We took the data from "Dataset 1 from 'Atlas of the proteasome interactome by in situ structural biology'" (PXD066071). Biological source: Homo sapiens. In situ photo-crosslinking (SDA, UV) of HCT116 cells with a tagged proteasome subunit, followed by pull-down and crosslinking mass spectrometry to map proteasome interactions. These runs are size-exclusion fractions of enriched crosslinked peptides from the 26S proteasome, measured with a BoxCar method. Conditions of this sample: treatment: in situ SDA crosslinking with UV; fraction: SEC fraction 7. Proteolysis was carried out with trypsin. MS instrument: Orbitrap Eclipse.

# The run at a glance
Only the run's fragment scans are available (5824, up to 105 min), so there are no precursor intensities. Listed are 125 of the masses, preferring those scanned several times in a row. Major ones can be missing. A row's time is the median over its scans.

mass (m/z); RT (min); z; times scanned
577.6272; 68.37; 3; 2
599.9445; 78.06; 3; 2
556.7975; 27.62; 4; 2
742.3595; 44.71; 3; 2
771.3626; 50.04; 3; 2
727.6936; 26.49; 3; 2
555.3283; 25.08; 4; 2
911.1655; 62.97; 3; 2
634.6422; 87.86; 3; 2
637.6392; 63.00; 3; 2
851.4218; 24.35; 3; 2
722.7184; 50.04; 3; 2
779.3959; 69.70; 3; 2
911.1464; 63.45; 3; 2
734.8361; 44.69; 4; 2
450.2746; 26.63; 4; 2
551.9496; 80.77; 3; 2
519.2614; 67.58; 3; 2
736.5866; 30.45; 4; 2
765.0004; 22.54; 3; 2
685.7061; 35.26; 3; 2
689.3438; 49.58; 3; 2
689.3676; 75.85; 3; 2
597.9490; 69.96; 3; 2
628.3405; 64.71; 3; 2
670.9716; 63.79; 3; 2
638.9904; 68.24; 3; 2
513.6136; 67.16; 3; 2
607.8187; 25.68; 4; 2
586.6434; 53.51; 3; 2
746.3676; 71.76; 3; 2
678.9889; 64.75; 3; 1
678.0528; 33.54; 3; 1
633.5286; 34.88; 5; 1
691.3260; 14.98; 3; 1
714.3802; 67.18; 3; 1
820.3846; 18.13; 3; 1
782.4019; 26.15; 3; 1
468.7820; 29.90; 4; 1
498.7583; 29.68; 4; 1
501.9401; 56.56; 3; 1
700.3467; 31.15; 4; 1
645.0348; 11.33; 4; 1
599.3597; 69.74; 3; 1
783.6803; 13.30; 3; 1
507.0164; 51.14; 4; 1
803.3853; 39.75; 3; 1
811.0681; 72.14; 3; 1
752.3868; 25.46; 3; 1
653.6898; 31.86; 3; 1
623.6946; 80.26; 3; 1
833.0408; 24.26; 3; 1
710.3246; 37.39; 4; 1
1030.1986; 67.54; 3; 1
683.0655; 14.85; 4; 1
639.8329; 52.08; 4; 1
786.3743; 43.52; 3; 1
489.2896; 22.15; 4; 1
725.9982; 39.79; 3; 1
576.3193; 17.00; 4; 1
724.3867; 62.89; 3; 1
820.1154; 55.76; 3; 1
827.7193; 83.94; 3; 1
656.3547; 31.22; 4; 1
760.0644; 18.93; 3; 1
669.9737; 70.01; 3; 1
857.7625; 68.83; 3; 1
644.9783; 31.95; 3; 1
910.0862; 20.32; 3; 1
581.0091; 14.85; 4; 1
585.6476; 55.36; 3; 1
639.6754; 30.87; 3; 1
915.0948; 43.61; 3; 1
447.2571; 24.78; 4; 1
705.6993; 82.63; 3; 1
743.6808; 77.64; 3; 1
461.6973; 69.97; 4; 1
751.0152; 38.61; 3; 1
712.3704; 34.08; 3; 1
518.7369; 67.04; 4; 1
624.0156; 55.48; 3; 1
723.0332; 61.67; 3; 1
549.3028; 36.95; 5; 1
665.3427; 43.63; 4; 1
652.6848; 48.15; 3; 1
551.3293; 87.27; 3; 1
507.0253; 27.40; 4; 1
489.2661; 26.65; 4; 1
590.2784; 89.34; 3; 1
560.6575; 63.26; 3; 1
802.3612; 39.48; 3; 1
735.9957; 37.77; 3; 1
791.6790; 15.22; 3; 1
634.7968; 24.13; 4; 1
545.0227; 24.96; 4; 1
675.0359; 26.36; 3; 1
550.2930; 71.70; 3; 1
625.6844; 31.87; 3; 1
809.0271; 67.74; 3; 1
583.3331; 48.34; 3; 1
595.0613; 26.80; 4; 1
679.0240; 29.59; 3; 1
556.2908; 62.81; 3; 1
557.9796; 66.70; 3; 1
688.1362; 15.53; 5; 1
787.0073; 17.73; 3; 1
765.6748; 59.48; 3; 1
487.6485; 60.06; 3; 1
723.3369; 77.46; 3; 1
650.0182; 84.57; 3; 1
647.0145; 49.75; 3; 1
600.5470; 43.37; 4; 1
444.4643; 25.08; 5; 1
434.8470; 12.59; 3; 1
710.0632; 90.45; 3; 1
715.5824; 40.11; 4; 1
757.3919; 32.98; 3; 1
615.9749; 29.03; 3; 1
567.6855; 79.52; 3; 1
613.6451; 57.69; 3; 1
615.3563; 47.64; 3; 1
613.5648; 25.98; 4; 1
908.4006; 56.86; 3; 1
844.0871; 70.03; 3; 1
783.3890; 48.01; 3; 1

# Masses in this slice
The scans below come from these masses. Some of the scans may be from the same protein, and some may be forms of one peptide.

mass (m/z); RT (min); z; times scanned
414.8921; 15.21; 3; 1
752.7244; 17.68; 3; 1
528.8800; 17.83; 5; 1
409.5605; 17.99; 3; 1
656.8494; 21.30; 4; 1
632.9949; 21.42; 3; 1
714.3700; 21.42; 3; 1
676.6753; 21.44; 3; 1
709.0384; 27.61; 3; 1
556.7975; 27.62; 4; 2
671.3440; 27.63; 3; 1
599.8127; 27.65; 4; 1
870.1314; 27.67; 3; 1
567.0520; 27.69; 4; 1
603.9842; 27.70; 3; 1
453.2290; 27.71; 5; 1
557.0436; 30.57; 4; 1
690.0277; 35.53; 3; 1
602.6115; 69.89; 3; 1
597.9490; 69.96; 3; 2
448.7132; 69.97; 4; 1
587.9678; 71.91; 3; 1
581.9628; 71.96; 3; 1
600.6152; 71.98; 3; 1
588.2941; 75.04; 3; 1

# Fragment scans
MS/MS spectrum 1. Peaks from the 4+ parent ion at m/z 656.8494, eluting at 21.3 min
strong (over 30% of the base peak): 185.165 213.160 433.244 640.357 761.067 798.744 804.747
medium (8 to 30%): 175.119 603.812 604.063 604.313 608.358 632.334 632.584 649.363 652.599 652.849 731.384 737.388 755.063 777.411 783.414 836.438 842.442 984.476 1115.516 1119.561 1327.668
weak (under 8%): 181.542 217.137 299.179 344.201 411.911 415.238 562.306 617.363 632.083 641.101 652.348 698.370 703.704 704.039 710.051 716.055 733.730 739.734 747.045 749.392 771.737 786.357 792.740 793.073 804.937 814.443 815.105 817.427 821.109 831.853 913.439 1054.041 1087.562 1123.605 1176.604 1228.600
Hits:
* VLMATNRPDTLDPALM(ox)RPGRLDR, probability 0.90
Peak labels: 175.119 -> y1 | 185.165 -> a2 | 213.160 -> b2 | 344.201 -> b3 | 415.238 -> b4 | 433.244 -> y11+++ | 603.812 -> y21++++ | 604.063 -> y21++++ isotope | 604.313 -> y21++++ 2nd isotope | 617.363 -> y11-CH4SO++ | 632.083 -> y22++++ | 632.334 -> y22++++ isotope | 632.584 -> y22++++ 2nd isotope | 640.357 -> y11-H2O++ | 649.363 -> y11++ | 652.348 -> precursor-H2O++++ | 652.599 -> precursor-NH3++++ | 652.849 -> precursor-NH3++++ isotope | 703.704 -> y18+++ | 704.039 -> y18+++ isotope | 737.388 -> y19+++ | 761.067 -> y20+++ | 804.747 -> y21+++ | 817.427 -> b22+++ | 842.442 -> y22+++ | 1327.668 -> b12

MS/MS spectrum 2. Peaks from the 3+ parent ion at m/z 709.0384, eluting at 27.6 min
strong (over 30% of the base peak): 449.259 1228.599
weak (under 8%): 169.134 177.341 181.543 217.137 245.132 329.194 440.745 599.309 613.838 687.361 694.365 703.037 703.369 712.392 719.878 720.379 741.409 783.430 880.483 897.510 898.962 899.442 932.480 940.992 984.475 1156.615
Hits:
* LMATNRPDTLDPALMRPGR, probability 0.90
Peak labels: 217.137 -> a2 | 245.132 -> b2 | 329.194 -> y3 | 440.745 -> y8-NH3++ | 449.259 -> y8++ | 599.309 -> y5-NH3 | 613.838 -> y11++ | 687.361 -> b6 | 703.037 -> precursor-H2O+++ | 703.369 -> precursor-NH3+++ | 712.392 -> y6-NH3 | 719.878 -> y13++ | 720.379 -> y13++ isotope | 783.430 -> y7-NH3 | 880.483 -> y8-NH3 | 897.510 -> y8 | 898.962 -> b16++ | 899.442 -> b8 | 932.480 -> y17-NH3++ | 940.992 -> y17++ | 1228.599 -> b11

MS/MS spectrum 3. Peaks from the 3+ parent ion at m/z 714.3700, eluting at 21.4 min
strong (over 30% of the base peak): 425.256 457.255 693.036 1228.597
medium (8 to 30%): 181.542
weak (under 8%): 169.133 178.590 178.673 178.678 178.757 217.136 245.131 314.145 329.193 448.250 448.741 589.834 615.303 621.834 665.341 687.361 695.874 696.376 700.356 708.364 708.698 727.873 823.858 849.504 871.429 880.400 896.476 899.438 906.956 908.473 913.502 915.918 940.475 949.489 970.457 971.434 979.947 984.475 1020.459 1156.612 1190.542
Relative to scan 2, the neutral mass is about 15.99 Da heavier. The peaks in common include that scan's b2, b6, b8, b11 and y3. Moved by the same mass, divided by the ion's charge: that scan's b16++ to 906.956, y8 to 913.502, y8++ to 457.255, y11++ to 621.834, y13++ to 727.873.
Hits:
* LMATNRPDTLDPALM(ox)RPGR, probability 0.90
Peak labels: 217.136 -> a2 | 245.131 -> b2 | 329.193 -> y3 | 425.256 -> y8-CH4SO++ | 448.741 -> y8-NH3++ | 457.255 -> y8++ | 589.834 -> y11-CH4SO++ | 615.303 -> y5-NH3 | 621.834 -> y11++ | 687.361 -> b6 | 693.036 -> precursor-CH4SO+++ | 695.874 -> y13-CH4SO++ | 696.376 -> y13-CH4SO++ isotope | 708.364 -> precursor-H2O+++ | 708.698 -> precursor-NH3+++ | 727.873 -> y13++ | 849.504 -> y8-CH4SO | 896.476 -> y8-NH3 | 899.438 -> b8 | 906.956 -> b16++ | 913.502 -> y8 | 940.475 -> y17-NH3++ | 1228.597 -> b11

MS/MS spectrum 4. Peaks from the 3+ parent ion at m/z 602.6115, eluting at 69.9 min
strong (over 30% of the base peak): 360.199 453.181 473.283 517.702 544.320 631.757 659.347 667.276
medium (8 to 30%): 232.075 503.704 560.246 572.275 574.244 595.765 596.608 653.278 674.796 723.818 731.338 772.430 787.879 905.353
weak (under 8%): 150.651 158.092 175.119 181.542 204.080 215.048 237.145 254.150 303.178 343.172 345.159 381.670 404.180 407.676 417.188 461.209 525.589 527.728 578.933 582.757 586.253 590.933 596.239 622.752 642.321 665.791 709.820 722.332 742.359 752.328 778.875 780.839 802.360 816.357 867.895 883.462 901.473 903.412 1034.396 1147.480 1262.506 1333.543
Hits:
* AC(cam)LIFFDEIDAIGGAR with a calcium ion in place of two protons (+37.947 Da) (unlocalised), probability 0.90
Peak labels: 158.092 -> y1-NH3 | 175.119 -> y1 | 204.080 -> a2 | 232.075 -> b2 | 237.145 -> y5++ | 303.178 -> y3 | 343.172 -> y4-NH3 | 345.159 -> b3 | 360.199 -> y4 | 473.283 -> y5 | 525.589 -> y14+++ | 527.728 -> y10++ | 544.320 -> y6 | 578.933 -> y15+++ | 596.608 -> precursor-H2O+++ | 642.321 -> y7-NH3 | 659.347 -> y7 | 665.791 -> y12-H2O++ | 674.796 -> y12++ | 722.332 -> y13-H2O++ | 731.338 -> y13++ | 772.430 -> y8 | 778.875 -> y14-H2O++ | 787.879 -> y14++ | 867.895 -> y15++ | 883.462 -> y9-H2O | 901.473 -> y9 | 903.412 -> precursor++ | 905.353 -> b7 | 1034.396 -> b8 | 1147.480 -> b9 | 1262.506 -> b10 | 1333.543 -> b11

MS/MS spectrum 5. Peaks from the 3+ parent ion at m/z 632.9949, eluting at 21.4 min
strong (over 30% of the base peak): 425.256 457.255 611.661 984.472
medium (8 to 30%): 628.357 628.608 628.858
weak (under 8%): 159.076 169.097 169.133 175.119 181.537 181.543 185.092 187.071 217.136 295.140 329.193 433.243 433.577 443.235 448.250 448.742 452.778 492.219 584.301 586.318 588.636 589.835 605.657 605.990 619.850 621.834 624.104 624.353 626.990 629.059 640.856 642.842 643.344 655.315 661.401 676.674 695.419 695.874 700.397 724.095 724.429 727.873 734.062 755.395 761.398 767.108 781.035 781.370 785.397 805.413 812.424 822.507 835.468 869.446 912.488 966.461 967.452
Compared with scan 3, the neutral mass is about 244.13 Da lighter. Shared peaks include scan 3's y3, y8++, y11++ and y13++. Shifted by that mass: scan 3's b6 to 443.235 (b4 here), b8 to 655.315 (b6 here), b11 to 984.472 (b9 here).
Hits:
* ATNRPDTLDPALM(ox)RPGR, probability 0.85
Peak labels: 169.097 -> PA internal | 175.119 -> y1 | 329.193 -> y3 | 425.256 -> y8-CH4SO++ | 443.235 -> b4 | 448.742 -> y8-NH3++ | 457.255 -> y8++ | 589.835 -> y11-CH4SO++ | 611.661 -> precursor-CH4SO+++ | 621.834 -> y11++ | 626.990 -> precursor-H2O+++ | 655.315 -> b6 | 695.874 -> y13-CH4SO++ | 727.873 -> y13++ | 869.446 -> b8 | 966.461 -> b9-H2O | 967.452 -> b9-NH3 | 984.472 -> b9

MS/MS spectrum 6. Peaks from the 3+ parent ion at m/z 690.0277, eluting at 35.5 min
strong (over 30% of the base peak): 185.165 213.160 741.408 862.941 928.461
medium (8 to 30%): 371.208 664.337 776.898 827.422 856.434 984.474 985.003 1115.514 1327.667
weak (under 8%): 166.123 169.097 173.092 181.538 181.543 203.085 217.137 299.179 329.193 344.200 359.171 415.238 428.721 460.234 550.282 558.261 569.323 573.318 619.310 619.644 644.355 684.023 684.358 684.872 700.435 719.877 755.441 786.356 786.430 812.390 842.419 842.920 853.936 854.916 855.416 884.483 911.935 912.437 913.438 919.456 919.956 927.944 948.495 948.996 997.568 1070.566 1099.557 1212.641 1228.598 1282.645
Against scan 1, the neutral mass is about 556.31 Da lighter. Recurring here: that scan's b2, b3, b4 and b12. Moved by the same mass, divided by the ion's charge: scan 1's y11++ to 371.208 (y7++ here), y21+++ to 619.310 (y17+++ here).
Hits:
* VLMATNRPDTLDPALMRPG, probability 0.99
Peak labels: 169.097 -> PA internal | 173.092 -> y2 | 185.165 -> a2 | 203.085 -> MA internal | 213.160 -> b2 | 329.193 -> y3 | 344.200 -> b3 | 371.208 -> y7++ | 415.238 -> b4 | 428.721 -> y8++ | 460.234 -> y4 | 550.282 -> b10++ | 569.323 -> PALMR internal | 573.318 -> y5 | 619.310 -> y17+++ | 619.644 -> y17+++ isotope | 644.355 -> y6 | 664.337 -> b12++ | 684.023 -> precursor-H2O+++ | 684.358 -> precursor-NH3+++ | 719.877 -> y13++ | 741.408 -> y7 | 776.898 -> y14++ | 786.430 -> b7 | 827.422 -> y15++ | 853.936 -> y16-H2O++ | 856.434 -> y8 | 862.941 -> y16++ | 919.456 -> y17-H2O++ | 919.956 -> y17-NH3++ | 928.461 -> y17++ | 948.495 -> b17++ | 948.996 -> b17++ isotope | 985.003 -> y18++ | 1070.566 -> y10 | 1099.557 -> b10 | 1212.641 -> b11 | 1282.645 -> y12 | 1327.667 -> b12

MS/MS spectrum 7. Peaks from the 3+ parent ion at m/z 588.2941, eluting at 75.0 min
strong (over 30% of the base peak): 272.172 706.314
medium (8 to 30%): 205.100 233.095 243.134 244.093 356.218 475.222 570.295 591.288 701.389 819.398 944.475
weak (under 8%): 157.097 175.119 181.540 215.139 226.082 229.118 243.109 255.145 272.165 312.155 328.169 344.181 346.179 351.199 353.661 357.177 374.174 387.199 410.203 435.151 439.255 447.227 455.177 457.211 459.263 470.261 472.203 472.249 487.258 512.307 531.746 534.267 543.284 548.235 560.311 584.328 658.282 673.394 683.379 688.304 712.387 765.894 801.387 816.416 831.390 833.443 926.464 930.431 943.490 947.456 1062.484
Hits:
* TMLELIN(deam)QLDGFDPR, probability 0.99
Peak labels: 175.119 -> y1 | 205.100 -> a2 | 215.139 -> LE-CO internal | 229.118 -> IN(deam) internal | 233.095 -> b2 | 243.134 -> LE internal | 244.093 -> N(deam)Q internal | 255.145 -> y2-NH3 | 272.172 -> y2 | 328.169 -> b3-H2O | 346.179 -> b3 | 353.661 -> y6++ | 356.218 -> LEL internal | 357.177 -> IN(deam)Q internal | 374.174 -> MLE internal | 387.199 -> y3 | 410.203 -> y7++ | 435.151 -> DGFD internal | 447.227 -> a4 | 457.211 -> b4-H2O | 470.261 -> LIN(deam)Q internal | 472.203 -> N(deam)QLD internal | 475.222 -> b4 | 487.258 -> MLEL internal | 531.746 -> y9++ | 534.267 -> y4 | 570.295 -> b5-H2O | 591.288 -> y5 | 673.394 -> a6 | 683.379 -> b6-H2O | 688.304 -> y6-H2O | 701.389 -> b6 | 706.314 -> y6 | 765.894 -> y13++ | 801.387 -> y7-H2O | 816.416 -> b7 | 819.398 -> y7 | 926.464 -> b8-H2O | 930.431 -> y8-NH3 | 944.475 -> b8 | 947.456 -> y8 | 1062.484 -> y9

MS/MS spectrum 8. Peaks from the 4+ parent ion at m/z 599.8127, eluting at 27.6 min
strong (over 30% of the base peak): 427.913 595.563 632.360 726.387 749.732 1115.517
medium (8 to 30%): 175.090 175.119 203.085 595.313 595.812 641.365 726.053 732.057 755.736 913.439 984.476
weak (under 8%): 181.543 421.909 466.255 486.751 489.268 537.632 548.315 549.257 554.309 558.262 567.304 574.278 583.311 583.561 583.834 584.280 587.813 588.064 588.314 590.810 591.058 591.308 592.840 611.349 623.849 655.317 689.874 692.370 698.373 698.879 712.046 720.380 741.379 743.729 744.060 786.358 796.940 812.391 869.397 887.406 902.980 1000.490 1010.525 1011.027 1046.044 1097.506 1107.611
Hits:
* MATNRPDTLDPALMRPGRLDR, probability 0.99
Peak labels: 175.090 -> a2 | 175.119 -> y1 | 203.085 -> b2 | 427.913 -> y11+++ | 466.255 -> y12+++ | 537.632 -> y14+++ | 548.315 -> y9-H2O++ | 549.257 -> b10-H2O++ | 558.262 -> b10++ | 574.278 -> b5 | 583.834 -> y10-H2O++ | 592.840 -> y10++ | 595.313 -> precursor-H2O++++ | 595.563 -> precursor-NH3++++ | 595.812 -> precursor-NH3++++ isotope | 632.360 -> y11-H2O++ | 641.365 -> y11++ | 689.874 -> y12-H2O++ | 698.373 -> y18+++ | 698.879 -> y12++ | 732.057 -> y19+++ | 741.379 -> b20+++ | 755.736 -> y20+++ | 786.358 -> b7 | 796.940 -> y14-H2O++ | 869.397 -> b8-H2O | 887.406 -> b8 | 902.980 -> y16-H2O++ | 1000.490 -> b9 | 1097.506 -> b10-H2O | 1115.517 -> b10

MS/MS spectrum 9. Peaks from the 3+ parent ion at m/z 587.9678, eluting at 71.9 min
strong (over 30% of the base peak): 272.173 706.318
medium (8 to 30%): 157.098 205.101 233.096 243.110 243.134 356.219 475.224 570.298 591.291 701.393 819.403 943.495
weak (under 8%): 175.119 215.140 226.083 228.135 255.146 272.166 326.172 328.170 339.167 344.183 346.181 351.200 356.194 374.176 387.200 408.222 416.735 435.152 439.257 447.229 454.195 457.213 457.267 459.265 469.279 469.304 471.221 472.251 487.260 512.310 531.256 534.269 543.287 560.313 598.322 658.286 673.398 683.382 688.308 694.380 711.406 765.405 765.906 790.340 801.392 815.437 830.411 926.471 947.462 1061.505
Relative to scan 7, this peptide measures about 0.98 Da lighter. Shared peaks include that scan's y1, y2, y3, y4, y5, y6, y7 and y8. Moved by the same mass, divided by the ion's charge: scan 7's b7 to 815.437, b8 to 943.495, y9 to 1061.505, y9++ to 531.256, y13++ to 765.405.
Hits:
* TMLELINQLDGFDPR, probability 0.99
Peak labels: 175.119 -> y1 | 205.101 -> a2 | 215.140 -> LE-CO internal | 228.135 -> IN internal | 233.096 -> b2 | 243.110 -> NQ internal | 243.134 -> LE internal | 255.146 -> y2-NH3 | 272.173 -> y2 | 328.170 -> b3-H2O | 346.181 -> b3 | 356.194 -> INQ internal | 356.219 -> LEL internal | 374.176 -> MLE internal | 387.200 -> y3 | 435.152 -> DGFD internal | 447.229 -> a4 | 457.213 -> b4-H2O | 469.279 -> LINQ internal | 469.304 -> LELI internal | 471.221 -> NQLD internal | 475.224 -> b4 | 487.260 -> MLEL internal | 531.256 -> y9++ | 534.269 -> y4 | 570.298 -> b5-H2O | 591.291 -> y5 | 673.398 -> a6 | 683.382 -> b6-H2O | 688.308 -> y6-H2O | 701.393 -> b6 | 706.318 -> y6 | 765.405 -> y13++ | 765.906 -> y13++ isotope | 801.392 -> y7-H2O | 815.437 -> b7 | 819.403 -> y7 | 926.471 -> b8-NH3 | 943.495 -> b8 | 947.462 -> y8 | 1061.505 -> y9

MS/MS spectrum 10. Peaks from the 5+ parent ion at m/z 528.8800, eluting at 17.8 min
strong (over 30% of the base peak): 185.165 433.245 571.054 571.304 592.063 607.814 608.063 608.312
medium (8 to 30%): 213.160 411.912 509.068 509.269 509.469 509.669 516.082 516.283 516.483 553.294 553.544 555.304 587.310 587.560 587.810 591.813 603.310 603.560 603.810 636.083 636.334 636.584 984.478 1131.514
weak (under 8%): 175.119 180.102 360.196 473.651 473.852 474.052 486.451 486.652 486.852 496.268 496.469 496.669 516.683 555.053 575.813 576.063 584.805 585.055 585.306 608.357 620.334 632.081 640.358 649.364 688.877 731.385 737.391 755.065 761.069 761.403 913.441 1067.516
Compared with scan 1, the neutral mass is about 16.00 Da heavier. Recurring here: that scan's b2, y1, y11++, y11+++, y19+++ and y20+++. Shifted by that mass: that scan's b3 to 360.196.
Hits:
* VLM(ox)ATNRPDTLDPALM(ox)RPGRLDR, probability 0.60
Peak labels: 175.119 -> y1 | 185.165 -> a2 | 213.160 -> b2 | 360.196 -> b3 | 433.245 -> y11+++ | 486.451 -> y21^5 | 486.652 -> y21^5 isotope | 486.852 -> y21^5 2nd isotope | 509.068 -> y22^5 | 509.269 -> y22^5 isotope | 509.469 -> y22^5 2nd isotope | 509.669 -> y22^5 3rd isotope | 516.082 -> precursor-CH4SO^5 | 516.283 -> precursor-CH4SO^5 isotope | 516.483 -> precursor-CH4SO^5 2nd isotope | 516.683 -> precursor-CH4SO^5 3rd isotope | 640.358 -> y11-H2O++ | 649.364 -> y11++ | 737.391 -> y19+++ | 761.069 -> y20+++ | 761.403 -> y20+++ isotope

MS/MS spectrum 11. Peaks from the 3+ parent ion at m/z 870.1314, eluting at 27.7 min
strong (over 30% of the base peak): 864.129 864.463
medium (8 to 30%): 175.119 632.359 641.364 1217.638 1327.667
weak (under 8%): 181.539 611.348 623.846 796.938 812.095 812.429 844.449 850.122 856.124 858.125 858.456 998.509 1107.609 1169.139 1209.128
Compared with scan 1, this peptide measures about 16.00 Da lighter. The peaks in common include scan 1's b12 and y1. Moved by the same mass, divided by the ion's charge: scan 1's y11++ to 641.364.
Hits:
* VLMATNRPDTLDPALMRPGRLDR, probability 0.60
Peak labels: 175.119 -> y1 | 632.359 -> y11-H2O++ | 641.364 -> y11++ | 796.938 -> y14-H2O++ | 864.129 -> precursor-H2O+++ | 864.463 -> precursor-NH3+++ | 998.509 -> b9 | 1209.128 -> b22-NH3++ | 1217.638 -> b22++ | 1327.667 -> b12

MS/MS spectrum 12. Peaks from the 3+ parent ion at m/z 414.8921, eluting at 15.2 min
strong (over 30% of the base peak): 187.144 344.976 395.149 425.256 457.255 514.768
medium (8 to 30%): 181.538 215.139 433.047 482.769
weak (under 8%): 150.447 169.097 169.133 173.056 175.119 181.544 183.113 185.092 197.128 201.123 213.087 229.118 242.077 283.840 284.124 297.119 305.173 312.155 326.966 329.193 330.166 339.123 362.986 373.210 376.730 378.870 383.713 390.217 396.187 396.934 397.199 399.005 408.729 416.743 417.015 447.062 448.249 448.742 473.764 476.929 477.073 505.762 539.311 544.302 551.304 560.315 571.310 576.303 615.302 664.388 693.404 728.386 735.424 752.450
Compared with scan 5, this peptide measures about 654.31 Da lighter. Shared peaks include that scan's y1, y3 and y8++. Moved by the same mass: that scan's b8 to 215.139 (b2 here), b9 to 330.166 (b3 here).
Hits:
* TLDPALM(ox)RPGR, probability 0.98
Peak labels: 169.097 -> PA internal | 175.119 -> y1 | 185.092 -> DP-CO internal | 187.144 -> a2 | 197.128 -> b2-H2O | 201.123 -> LD-CO internal | 213.087 -> DP internal | 215.139 -> b2 | 229.118 -> LD internal | 284.124 -> DPA internal | 305.173 -> y8+++ | 312.155 -> b3-H2O | 329.193 -> y3 | 330.166 -> b3 | 373.210 -> y6++ | 376.730 -> y7-CH4SO++ | 408.729 -> y7++ | 425.256 -> y8-CH4SO++ | 457.255 -> y8++ | 482.769 -> y9-CH4SO++ | 505.762 -> y9-H2O++ | 514.768 -> y9++ | 539.311 -> y10-CH4SO++ | 571.310 -> y10++ | 615.302 -> y5-NH3 | 728.386 -> y6-NH3 | 752.450 -> y7-CH4SO

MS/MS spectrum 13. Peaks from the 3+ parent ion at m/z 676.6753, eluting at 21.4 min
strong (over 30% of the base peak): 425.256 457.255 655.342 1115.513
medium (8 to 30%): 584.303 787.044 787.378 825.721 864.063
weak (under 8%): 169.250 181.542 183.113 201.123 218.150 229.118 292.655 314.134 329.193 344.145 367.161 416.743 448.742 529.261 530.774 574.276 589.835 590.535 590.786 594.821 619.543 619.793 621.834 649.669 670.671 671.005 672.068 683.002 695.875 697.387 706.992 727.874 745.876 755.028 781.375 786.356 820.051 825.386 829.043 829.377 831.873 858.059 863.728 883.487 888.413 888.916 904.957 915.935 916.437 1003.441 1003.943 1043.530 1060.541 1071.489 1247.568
Against scan 3, the neutral mass is about 113.08 Da lighter. Recurring here: that scan's y3, y8++, y11++ and y13++. Moved by the same mass: that scan's b6 to 574.276 (b5 here), b8 to 786.356 (b7 here), b11 to 1115.513 (b10 here).
Hits:
* MATNRPDTLDPALM(ox)RPGR, probability 0.55
Peak labels: 314.134 -> PDT internal | 329.193 -> y3 | 425.256 -> y8-CH4SO++ | 448.742 -> y8-NH3++ | 457.255 -> y8++ | 574.276 -> b5 | 589.835 -> y11-CH4SO++ | 621.834 -> y11++ | 655.342 -> precursor-CH4SO+++ | 670.671 -> precursor-H2O+++ | 671.005 -> precursor-NH3+++ | 695.875 -> y13-CH4SO++ | 727.874 -> y13++ | 786.356 -> b7 | 904.957 -> y16-NH3++ | 1115.513 -> b10

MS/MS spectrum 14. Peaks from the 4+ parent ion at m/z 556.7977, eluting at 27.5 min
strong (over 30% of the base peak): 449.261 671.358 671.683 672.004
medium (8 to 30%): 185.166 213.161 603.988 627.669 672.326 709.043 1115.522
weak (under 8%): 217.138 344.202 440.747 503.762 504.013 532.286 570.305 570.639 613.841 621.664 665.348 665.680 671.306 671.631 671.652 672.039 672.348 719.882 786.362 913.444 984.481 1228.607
Compared with scan 2, the neutral mass is about 99.07 Da heavier. The peaks in common include scan 2's y8++, y11++ and y13++. Shifted by that mass: that scan's b2 to 344.202 (b3 here).
Hits:
* VLMATNRPDTLDPALMRPGR, probability 0.99
Peak labels: 185.166 -> a2 | 213.161 -> b2 | 344.202 -> b3 | 440.747 -> y8-NH3++ | 449.261 -> y8++ | 503.762 -> y18++++ | 504.013 -> y18++++ isotope | 532.286 -> y14+++ | 570.305 -> y15+++ | 570.639 -> y15+++ isotope | 603.988 -> y16+++ | 613.841 -> y11++ | 627.669 -> y17+++ | 671.358 -> y12++ | 709.043 -> y19+++ | 719.882 -> y13++

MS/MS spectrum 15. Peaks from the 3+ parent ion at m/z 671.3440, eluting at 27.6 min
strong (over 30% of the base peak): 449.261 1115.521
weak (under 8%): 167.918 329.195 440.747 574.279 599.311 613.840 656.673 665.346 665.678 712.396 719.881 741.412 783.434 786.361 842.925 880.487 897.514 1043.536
Relative to scan 2, the neutral mass is about 113.08 Da lighter. Recurring here: that scan's y3, y8, y8++, y11++ and y13++. Moved by the same mass: that scan's b6 to 574.279 (b5 here), b8 to 786.361 (b7 here), b11 to 1115.521 (b10 here).
Hits:
* MATNRPDTLDPALMRPGR, probability 0.60
Peak labels: 329.195 -> y3 | 440.747 -> y8-NH3++ | 449.261 -> y8++ | 574.279 -> b5 | 599.311 -> y5-NH3 | 613.840 -> y11++ | 665.346 -> precursor-H2O+++ | 665.678 -> precursor-NH3+++ | 712.396 -> y6-NH3 | 719.881 -> y13++ | 783.434 -> y7-NH3 | 786.361 -> b7 | 880.487 -> y8-NH3 | 897.514 -> y8 | 1115.521 -> b10

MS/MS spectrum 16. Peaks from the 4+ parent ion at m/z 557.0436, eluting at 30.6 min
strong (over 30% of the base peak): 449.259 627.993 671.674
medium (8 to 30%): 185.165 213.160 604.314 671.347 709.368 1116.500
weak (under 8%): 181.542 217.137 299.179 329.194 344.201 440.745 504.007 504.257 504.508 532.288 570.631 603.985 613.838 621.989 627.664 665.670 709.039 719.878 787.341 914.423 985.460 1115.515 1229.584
Compared with scan 14, the neutral mass is about 0.98 Da heavier. Shared peaks include scan 14's b2, b3, y8++, y11++, y12++, y13++ and y14+++. Shifted by that mass, divided by the ion's charge: scan 14's y15+++ to 570.631, y16+++ to 604.314, y17+++ to 627.993, y18++++ to 504.007, y19+++ to 709.368.
Hits:
* VLMATN(deam)RPDTLDPALMRPGR, probability 0.95
Peak labels: 185.165 -> a2 | 213.160 -> b2 | 329.194 -> y3 | 344.201 -> b3 | 440.745 -> y8-NH3++ | 449.259 -> y8++ | 504.007 -> y18++++ | 504.257 -> y18++++ isotope | 504.508 -> y18++++ 2nd isotope | 532.288 -> y14+++ | 570.631 -> y15+++ | 604.314 -> y16+++ | 613.838 -> y11++ | 627.993 -> y17+++ | 671.347 -> y12++ | 671.674 -> y18+++ | 709.368 -> y19+++ | 719.878 -> y13++

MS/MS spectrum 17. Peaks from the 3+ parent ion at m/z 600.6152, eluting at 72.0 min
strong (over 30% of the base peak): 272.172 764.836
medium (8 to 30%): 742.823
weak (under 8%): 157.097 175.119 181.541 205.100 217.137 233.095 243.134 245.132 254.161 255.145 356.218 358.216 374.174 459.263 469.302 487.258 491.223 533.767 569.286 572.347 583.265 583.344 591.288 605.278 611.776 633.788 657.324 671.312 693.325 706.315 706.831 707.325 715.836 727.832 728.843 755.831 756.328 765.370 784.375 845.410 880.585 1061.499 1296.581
Compared with scan 9, this peptide measures about 37.94 Da heavier. Recurring here: that scan's b2, y1, y2, y5, y6 and y9. Moved by the same mass, divided by the ion's charge: that scan's y13++ to 784.375.
Hits:
* TMLELINQLDGFDPR with a calcium ion in place of two protons (+37.947 Da); the site is not settled, probability 0.90
Peak labels: 175.119 -> y1 | 205.100 -> a2 | 233.095 -> b2 | 254.161 -> y2-H2O | 255.145 -> y2-NH3 | 272.172 -> y2 | 591.288 -> y5 | 706.315 -> y6 | 727.832 -> y12++ | 784.375 -> y13++ | 1061.499 -> y9

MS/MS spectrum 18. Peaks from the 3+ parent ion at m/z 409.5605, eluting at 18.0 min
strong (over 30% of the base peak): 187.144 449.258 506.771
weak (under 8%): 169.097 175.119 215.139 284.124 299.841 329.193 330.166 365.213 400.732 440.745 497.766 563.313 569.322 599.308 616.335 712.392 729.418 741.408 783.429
Against scan 12, this peptide measures about 15.99 Da lighter. Recurring here: scan 12's b2, b3, y1 and y3. Shifted by that mass, divided by the ion's charge: that scan's y6++ to 365.213, y7++ to 400.732, y8++ to 449.258, y8+++ to 299.841, y9++ to 506.771.
Hits:
* TLDPALMRPGR, probability 0.99
Peak labels: 169.097 -> PA internal | 175.119 -> y1 | 187.144 -> a2 | 215.139 -> b2 | 284.124 -> DPA internal | 299.841 -> y8+++ | 329.193 -> y3 | 330.166 -> b3 | 365.213 -> y6++ | 400.732 -> y7++ | 449.258 -> y8++ | 497.766 -> y9-H2O++ | 506.771 -> y9++ | 563.313 -> y10++ | 569.322 -> PALMR internal | 599.308 -> y5-NH3 | 616.335 -> y5 | 712.392 -> y6-NH3 | 729.418 -> y6 | 783.429 -> y7-NH3

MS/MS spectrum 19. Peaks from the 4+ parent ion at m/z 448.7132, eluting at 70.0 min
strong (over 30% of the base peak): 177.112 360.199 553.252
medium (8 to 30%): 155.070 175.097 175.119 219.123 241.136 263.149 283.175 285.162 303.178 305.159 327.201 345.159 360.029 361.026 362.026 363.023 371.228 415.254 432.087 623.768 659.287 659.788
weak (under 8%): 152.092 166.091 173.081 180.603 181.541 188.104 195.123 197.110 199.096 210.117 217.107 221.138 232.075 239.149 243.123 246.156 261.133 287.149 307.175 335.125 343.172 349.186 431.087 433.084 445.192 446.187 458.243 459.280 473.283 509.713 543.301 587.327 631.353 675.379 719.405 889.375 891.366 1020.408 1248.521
Compared with scan 4, the neutral mass is about 13.99 Da lighter. Shared peaks include scan 4's b2, b3, y1, y3, y4 and y5. Moved by the same mass: that scan's b7 to 891.366, b8 to 1020.408, b10 to 1248.521.
Hits:
* AC(cam)LIFFDEIDAIGGAR, carrying an aluminium ion in place of three protons (+23.958 Da) at an undetermined site, probability 0.90
Peak labels: 152.092 -> y3++ | 175.119 -> y1 | 180.603 -> y4++ | 232.075 -> b2 | 246.156 -> y2 | 303.178 -> y3 | 343.172 -> y4-NH3 | 345.159 -> b3 | 360.199 -> y4 | 458.243 -> b4 | 473.283 -> y5 | 659.287 -> y12-NH3++ | 659.788 -> y12-NH3++ isotope | 891.366 -> b7 | 1020.408 -> b8 | 1248.521 -> b10

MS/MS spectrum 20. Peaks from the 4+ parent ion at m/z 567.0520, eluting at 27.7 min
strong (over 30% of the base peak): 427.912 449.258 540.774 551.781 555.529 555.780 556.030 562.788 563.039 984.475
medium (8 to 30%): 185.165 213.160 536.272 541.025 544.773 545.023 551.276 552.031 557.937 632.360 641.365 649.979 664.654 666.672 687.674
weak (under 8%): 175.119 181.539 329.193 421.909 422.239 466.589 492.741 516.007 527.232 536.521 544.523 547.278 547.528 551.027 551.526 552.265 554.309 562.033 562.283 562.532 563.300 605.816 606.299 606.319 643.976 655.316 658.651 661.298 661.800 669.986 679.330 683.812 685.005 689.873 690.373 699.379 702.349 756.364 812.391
Hits:
* ATNRPDTLDPALMRPGRLDR, probability 0.35
Peak labels: 175.119 -> y1 | 427.912 -> y11+++ | 492.741 -> b9++ | 632.360 -> y11-H2O++ | 641.365 -> y11++ | 655.316 -> b6 | 689.873 -> y12-H2O++ | 690.373 -> y12-H2O++ isotope | 756.364 -> b7 | 984.475 -> b9

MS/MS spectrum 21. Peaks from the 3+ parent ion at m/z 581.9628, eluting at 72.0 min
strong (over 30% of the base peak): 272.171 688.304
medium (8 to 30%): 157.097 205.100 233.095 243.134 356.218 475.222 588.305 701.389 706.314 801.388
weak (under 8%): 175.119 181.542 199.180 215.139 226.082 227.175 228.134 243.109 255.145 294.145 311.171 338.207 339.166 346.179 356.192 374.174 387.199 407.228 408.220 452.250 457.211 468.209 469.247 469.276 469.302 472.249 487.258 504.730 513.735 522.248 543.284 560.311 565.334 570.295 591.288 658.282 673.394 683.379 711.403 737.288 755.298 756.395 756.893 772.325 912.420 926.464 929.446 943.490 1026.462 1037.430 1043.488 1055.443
Compared with scan 9, the neutral mass is about 18.01 Da lighter. Recurring here: scan 9's b3, b4, b6, b8, y1, y2, y3 and y5. Shifted by that mass, divided by the ion's charge: scan 9's y6 to 688.304, y7 to 801.388, y8 to 929.446, y9 to 1043.488, y9++ to 522.248.
Hits:
* TMLELINQLD(-h2o)GFDPR, probability 0.85
Peak labels: 175.119 -> y1 | 199.180 -> LI-CO internal | 205.100 -> a2 | 215.139 -> LE-CO internal | 227.175 -> LI internal | 228.134 -> IN internal | 233.095 -> b2 | 243.109 -> NQ internal | 243.134 -> LE internal | 255.145 -> y2-NH3 | 272.171 -> y2 | 338.207 -> LEL-H2O internal | 339.166 -> QLD(-h2o) internal | 346.179 -> b3 | 356.192 -> INQ internal | 356.218 -> LEL internal | 374.174 -> MLE internal | 387.199 -> y3 | 457.211 -> b4-H2O | 469.276 -> LINQ internal | 469.302 -> LELI internal | 475.222 -> b4 | 487.258 -> MLEL internal | 513.735 -> y9-NH3++ | 522.248 -> y9++ | 560.311 -> a5 | 570.295 -> b5-H2O | 588.305 -> b5 | 591.288 -> y5 | 673.394 -> a6 | 683.379 -> b6-H2O | 688.304 -> y6 | 701.389 -> b6 | 756.395 -> y13++ | 756.893 -> y13++ isotope | 801.388 -> y7 | 912.420 -> y8-NH3 | 926.464 -> b8-NH3 | 929.446 -> y8 | 943.490 -> b8 | 1026.462 -> y9-NH3 | 1043.488 -> y9

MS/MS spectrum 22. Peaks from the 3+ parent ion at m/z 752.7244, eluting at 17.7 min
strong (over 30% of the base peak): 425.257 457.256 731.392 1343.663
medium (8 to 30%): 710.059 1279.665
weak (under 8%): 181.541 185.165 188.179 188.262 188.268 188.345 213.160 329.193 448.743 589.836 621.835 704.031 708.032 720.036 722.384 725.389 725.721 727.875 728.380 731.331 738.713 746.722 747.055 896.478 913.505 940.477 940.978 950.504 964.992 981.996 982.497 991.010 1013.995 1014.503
Relative to scan 3, the neutral mass is about 115.06 Da heavier. Shared peaks include scan 3's y3, y8, y8++, y11++ and y13++. Shifted by that mass: scan 3's b8 to 1014.503 (b9 here), b11 to 1343.663 (b12 here).
Hits:
* VLM(ox)ATNRPDTLDPALM(ox)RPGR, probability 0.90
Peak labels: 185.165 -> a2 | 213.160 -> b2 | 329.193 -> y3 | 425.257 -> y8-CH4SO++ | 448.743 -> y8-NH3++ | 457.256 -> y8++ | 589.836 -> y11-CH4SO++ | 621.835 -> y11++ | 727.875 -> y13++ | 728.380 -> y13++ isotope | 731.392 -> precursor-CH4SO+++ | 746.722 -> precursor-H2O+++ | 747.055 -> precursor-NH3+++ | 896.478 -> y8-NH3 | 913.505 -> y8 | 940.477 -> y17-NH3++ | 940.978 -> y17-NH3++ isotope | 950.504 -> b9-CH4SO | 1013.995 -> y18-NH3++ | 1014.503 -> b9 | 1279.665 -> b12-CH4SO | 1343.663 -> b12

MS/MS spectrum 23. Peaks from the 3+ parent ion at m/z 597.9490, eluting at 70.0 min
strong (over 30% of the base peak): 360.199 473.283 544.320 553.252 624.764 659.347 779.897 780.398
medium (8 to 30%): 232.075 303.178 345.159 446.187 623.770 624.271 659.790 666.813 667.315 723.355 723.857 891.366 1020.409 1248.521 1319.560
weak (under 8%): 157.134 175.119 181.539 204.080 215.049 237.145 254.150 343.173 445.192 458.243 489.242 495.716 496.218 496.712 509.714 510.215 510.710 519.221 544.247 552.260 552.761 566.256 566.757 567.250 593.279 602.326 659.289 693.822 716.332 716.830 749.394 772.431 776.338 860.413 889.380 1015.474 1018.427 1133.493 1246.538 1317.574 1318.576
Same neutral mass as scan 19, at another charge and at about the same time. Shared peaks include scan 19's b4, b7, b8, b10, y1, y3, y4 and y5.
Hits:
* AC(cam)LIFFDEIDAIGGAR with an aluminium ion in place of three protons (+23.958 Da); the site is not settled, probability 0.90
Peak labels: 175.119 -> y1 | 204.080 -> a2 | 232.075 -> b2 | 237.145 -> y5++ | 303.178 -> y3 | 343.173 -> y4-NH3 | 345.159 -> b3 | 360.199 -> y4 | 458.243 -> b4 | 473.283 -> y5 | 544.320 -> y6 | 659.289 -> y12-NH3++ | 659.347 -> y7 | 659.790 -> y12-NH3++ isotope | 772.431 -> y8 | 891.366 -> b7 | 1020.409 -> b8 | 1133.493 -> b9 | 1248.521 -> b10 | 1317.574 -> y12-NH3 | 1318.576 -> y12-NH3 isotope | 1319.560 -> b11

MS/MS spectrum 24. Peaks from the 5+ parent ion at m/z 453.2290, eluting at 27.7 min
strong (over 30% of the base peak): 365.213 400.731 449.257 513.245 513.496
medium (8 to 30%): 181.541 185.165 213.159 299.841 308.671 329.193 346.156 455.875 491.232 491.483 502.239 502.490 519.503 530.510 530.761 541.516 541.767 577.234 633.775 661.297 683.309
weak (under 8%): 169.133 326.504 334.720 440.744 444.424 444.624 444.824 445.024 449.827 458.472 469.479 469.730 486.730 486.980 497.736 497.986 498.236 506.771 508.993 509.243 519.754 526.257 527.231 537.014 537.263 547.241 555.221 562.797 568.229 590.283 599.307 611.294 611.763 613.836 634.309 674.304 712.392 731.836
Hits:
* VLMATNRPDTLDPALMRPGR + a calcium ion in place of two protons (+37.947 Da) (site open), probability 0.40
Peak labels: 185.165 -> a2 | 213.159 -> b2 | 299.841 -> y8+++ | 308.671 -> y5++ | 329.193 -> y3 | 365.213 -> y6++ | 400.731 -> y7++ | 440.744 -> y8-NH3++ | 449.257 -> y8++ | 449.827 -> precursor-NH3^5 | 506.771 -> y9++ | 599.307 -> y5-NH3 | 613.836 -> y11++ | 674.304 -> b12-H2O++ | 683.309 -> b12++ | 712.392 -> y6-NH3 | 731.836 -> b13++

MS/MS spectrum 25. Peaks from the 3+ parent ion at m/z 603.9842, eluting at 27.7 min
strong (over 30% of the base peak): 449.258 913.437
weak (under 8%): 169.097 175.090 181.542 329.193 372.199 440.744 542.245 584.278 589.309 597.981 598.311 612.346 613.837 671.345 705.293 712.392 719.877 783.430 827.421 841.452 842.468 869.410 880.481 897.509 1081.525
Compared with scan 2, the neutral mass is about 315.16 Da lighter. Shared peaks include scan 2's y3, y8, y8++, y11++ and y13++. Moved by the same mass: scan 2's b6 to 372.199 (b3 here), b8 to 584.278 (b5 here), b11 to 913.437 (b8 here).
Hits:
* TNRPDTLDPALMRPGR, probability 0.90
Peak labels: 169.097 -> PA internal | 329.193 -> y3 | 372.199 -> b3 | 440.744 -> y8-NH3++ | 449.258 -> y8++ | 542.245 -> PDTLD internal | 584.278 -> b5 | 597.981 -> precursor-H2O+++ | 598.311 -> precursor-NH3+++ | 613.837 -> y11++ | 671.345 -> y12++ | 712.392 -> y6-NH3 | 719.877 -> y13++ | 783.430 -> y7-NH3 | 880.481 -> y8-NH3 | 897.509 -> y8 | 913.437 -> b8 | 1081.525 -> b10

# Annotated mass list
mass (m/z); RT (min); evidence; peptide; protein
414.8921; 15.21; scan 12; TLDPALM(ox)RPGR; PSMC2
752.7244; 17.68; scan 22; VLM(ox)ATNRPDTLDPALM(ox)RPGR; PSMC2
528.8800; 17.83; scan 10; VLM(ox)ATNRPDTLDPALM(ox)RPGRLDR (uncertain); PSMC2, if the peptide is right
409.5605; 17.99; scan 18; TLDPALMRPGR; PSMC2
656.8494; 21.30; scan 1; VLMATNRPDTLDPALM(ox)RPGRLDR; PSMC2
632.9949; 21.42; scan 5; ATNRPDTLDPALM(ox)RPGR; PSMC2
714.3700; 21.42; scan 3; LMATNRPDTLDPALM(ox)RPGR; PSMC2
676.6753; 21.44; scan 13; MATNRPDTLDPALM(ox)RPGR (uncertain); PSMC2, if the peptide is right
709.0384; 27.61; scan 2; LMATNRPDTLDPALMRPGR; PSMC2
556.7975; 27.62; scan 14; VLMATNRPDTLDPALMRPGR; PSMC2
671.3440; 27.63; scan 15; MATNRPDTLDPALMRPGR (uncertain); PSMC2, if the peptide is right
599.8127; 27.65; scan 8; MATNRPDTLDPALMRPGRLDR; PSMC2
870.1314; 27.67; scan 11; VLMATNRPDTLDPALMRPGRLDR (uncertain); PSMC2, if the peptide is right
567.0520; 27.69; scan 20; ATNRPDTLDPALMRPGRLDR (only a guess); PSMC2, if the peptide is right
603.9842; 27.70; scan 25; TNRPDTLDPALMRPGR; PSMC2
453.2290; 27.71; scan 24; VLMATNRPDTLDPALMRPGR and a calcium ion in place of two protons (+37.947 Da), position not fixed by the fragments (only a guess); PSMC2, if the peptide is right
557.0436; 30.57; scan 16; VLMATN(deam)RPDTLDPALMRPGR; PSMC2
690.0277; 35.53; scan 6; VLMATNRPDTLDPALMRPG; PSMC2
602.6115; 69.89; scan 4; AC(cam)LIFFDEIDAIGGAR with a calcium ion in place of two protons (+37.947 Da) (unlocalised); PSMC2
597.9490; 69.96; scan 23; AC(cam)LIFFDEIDAIGGAR, carrying an aluminium ion in place of three protons (+23.958 Da) at an undetermined site; PSMC2
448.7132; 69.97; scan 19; AC(cam)LIFFDEIDAIGGAR, carrying an aluminium ion in place of three protons (+23.958 Da) at an undetermined site; PSMC2
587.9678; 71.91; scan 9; TMLELINQLDGFDPR; PSMC2
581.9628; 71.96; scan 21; TMLELINQLD(-h2o)GFDPR; PSMC2
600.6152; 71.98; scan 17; TMLELINQLDGFDPR plus a calcium ion in place of two protons (+37.947 Da), site not determined; PSMC2
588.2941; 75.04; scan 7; TMLELIN(deam)QLDGFDPR; PSMC2

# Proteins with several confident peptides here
- Scans 1, 2, 3, 4, 5, 6, 7, 8, 9, 12, 14, 16, 17, 18, 19, 21, 22, 23 and 25: 10 peptides of 26S proteasome regulatory subunit 7 (PSMC2, P35998). These scans cover residues 269-284, 298-312 and 317-339 of its 433 residues. Scans 10, 11, 13, 15, 20 and 24 may belong here too.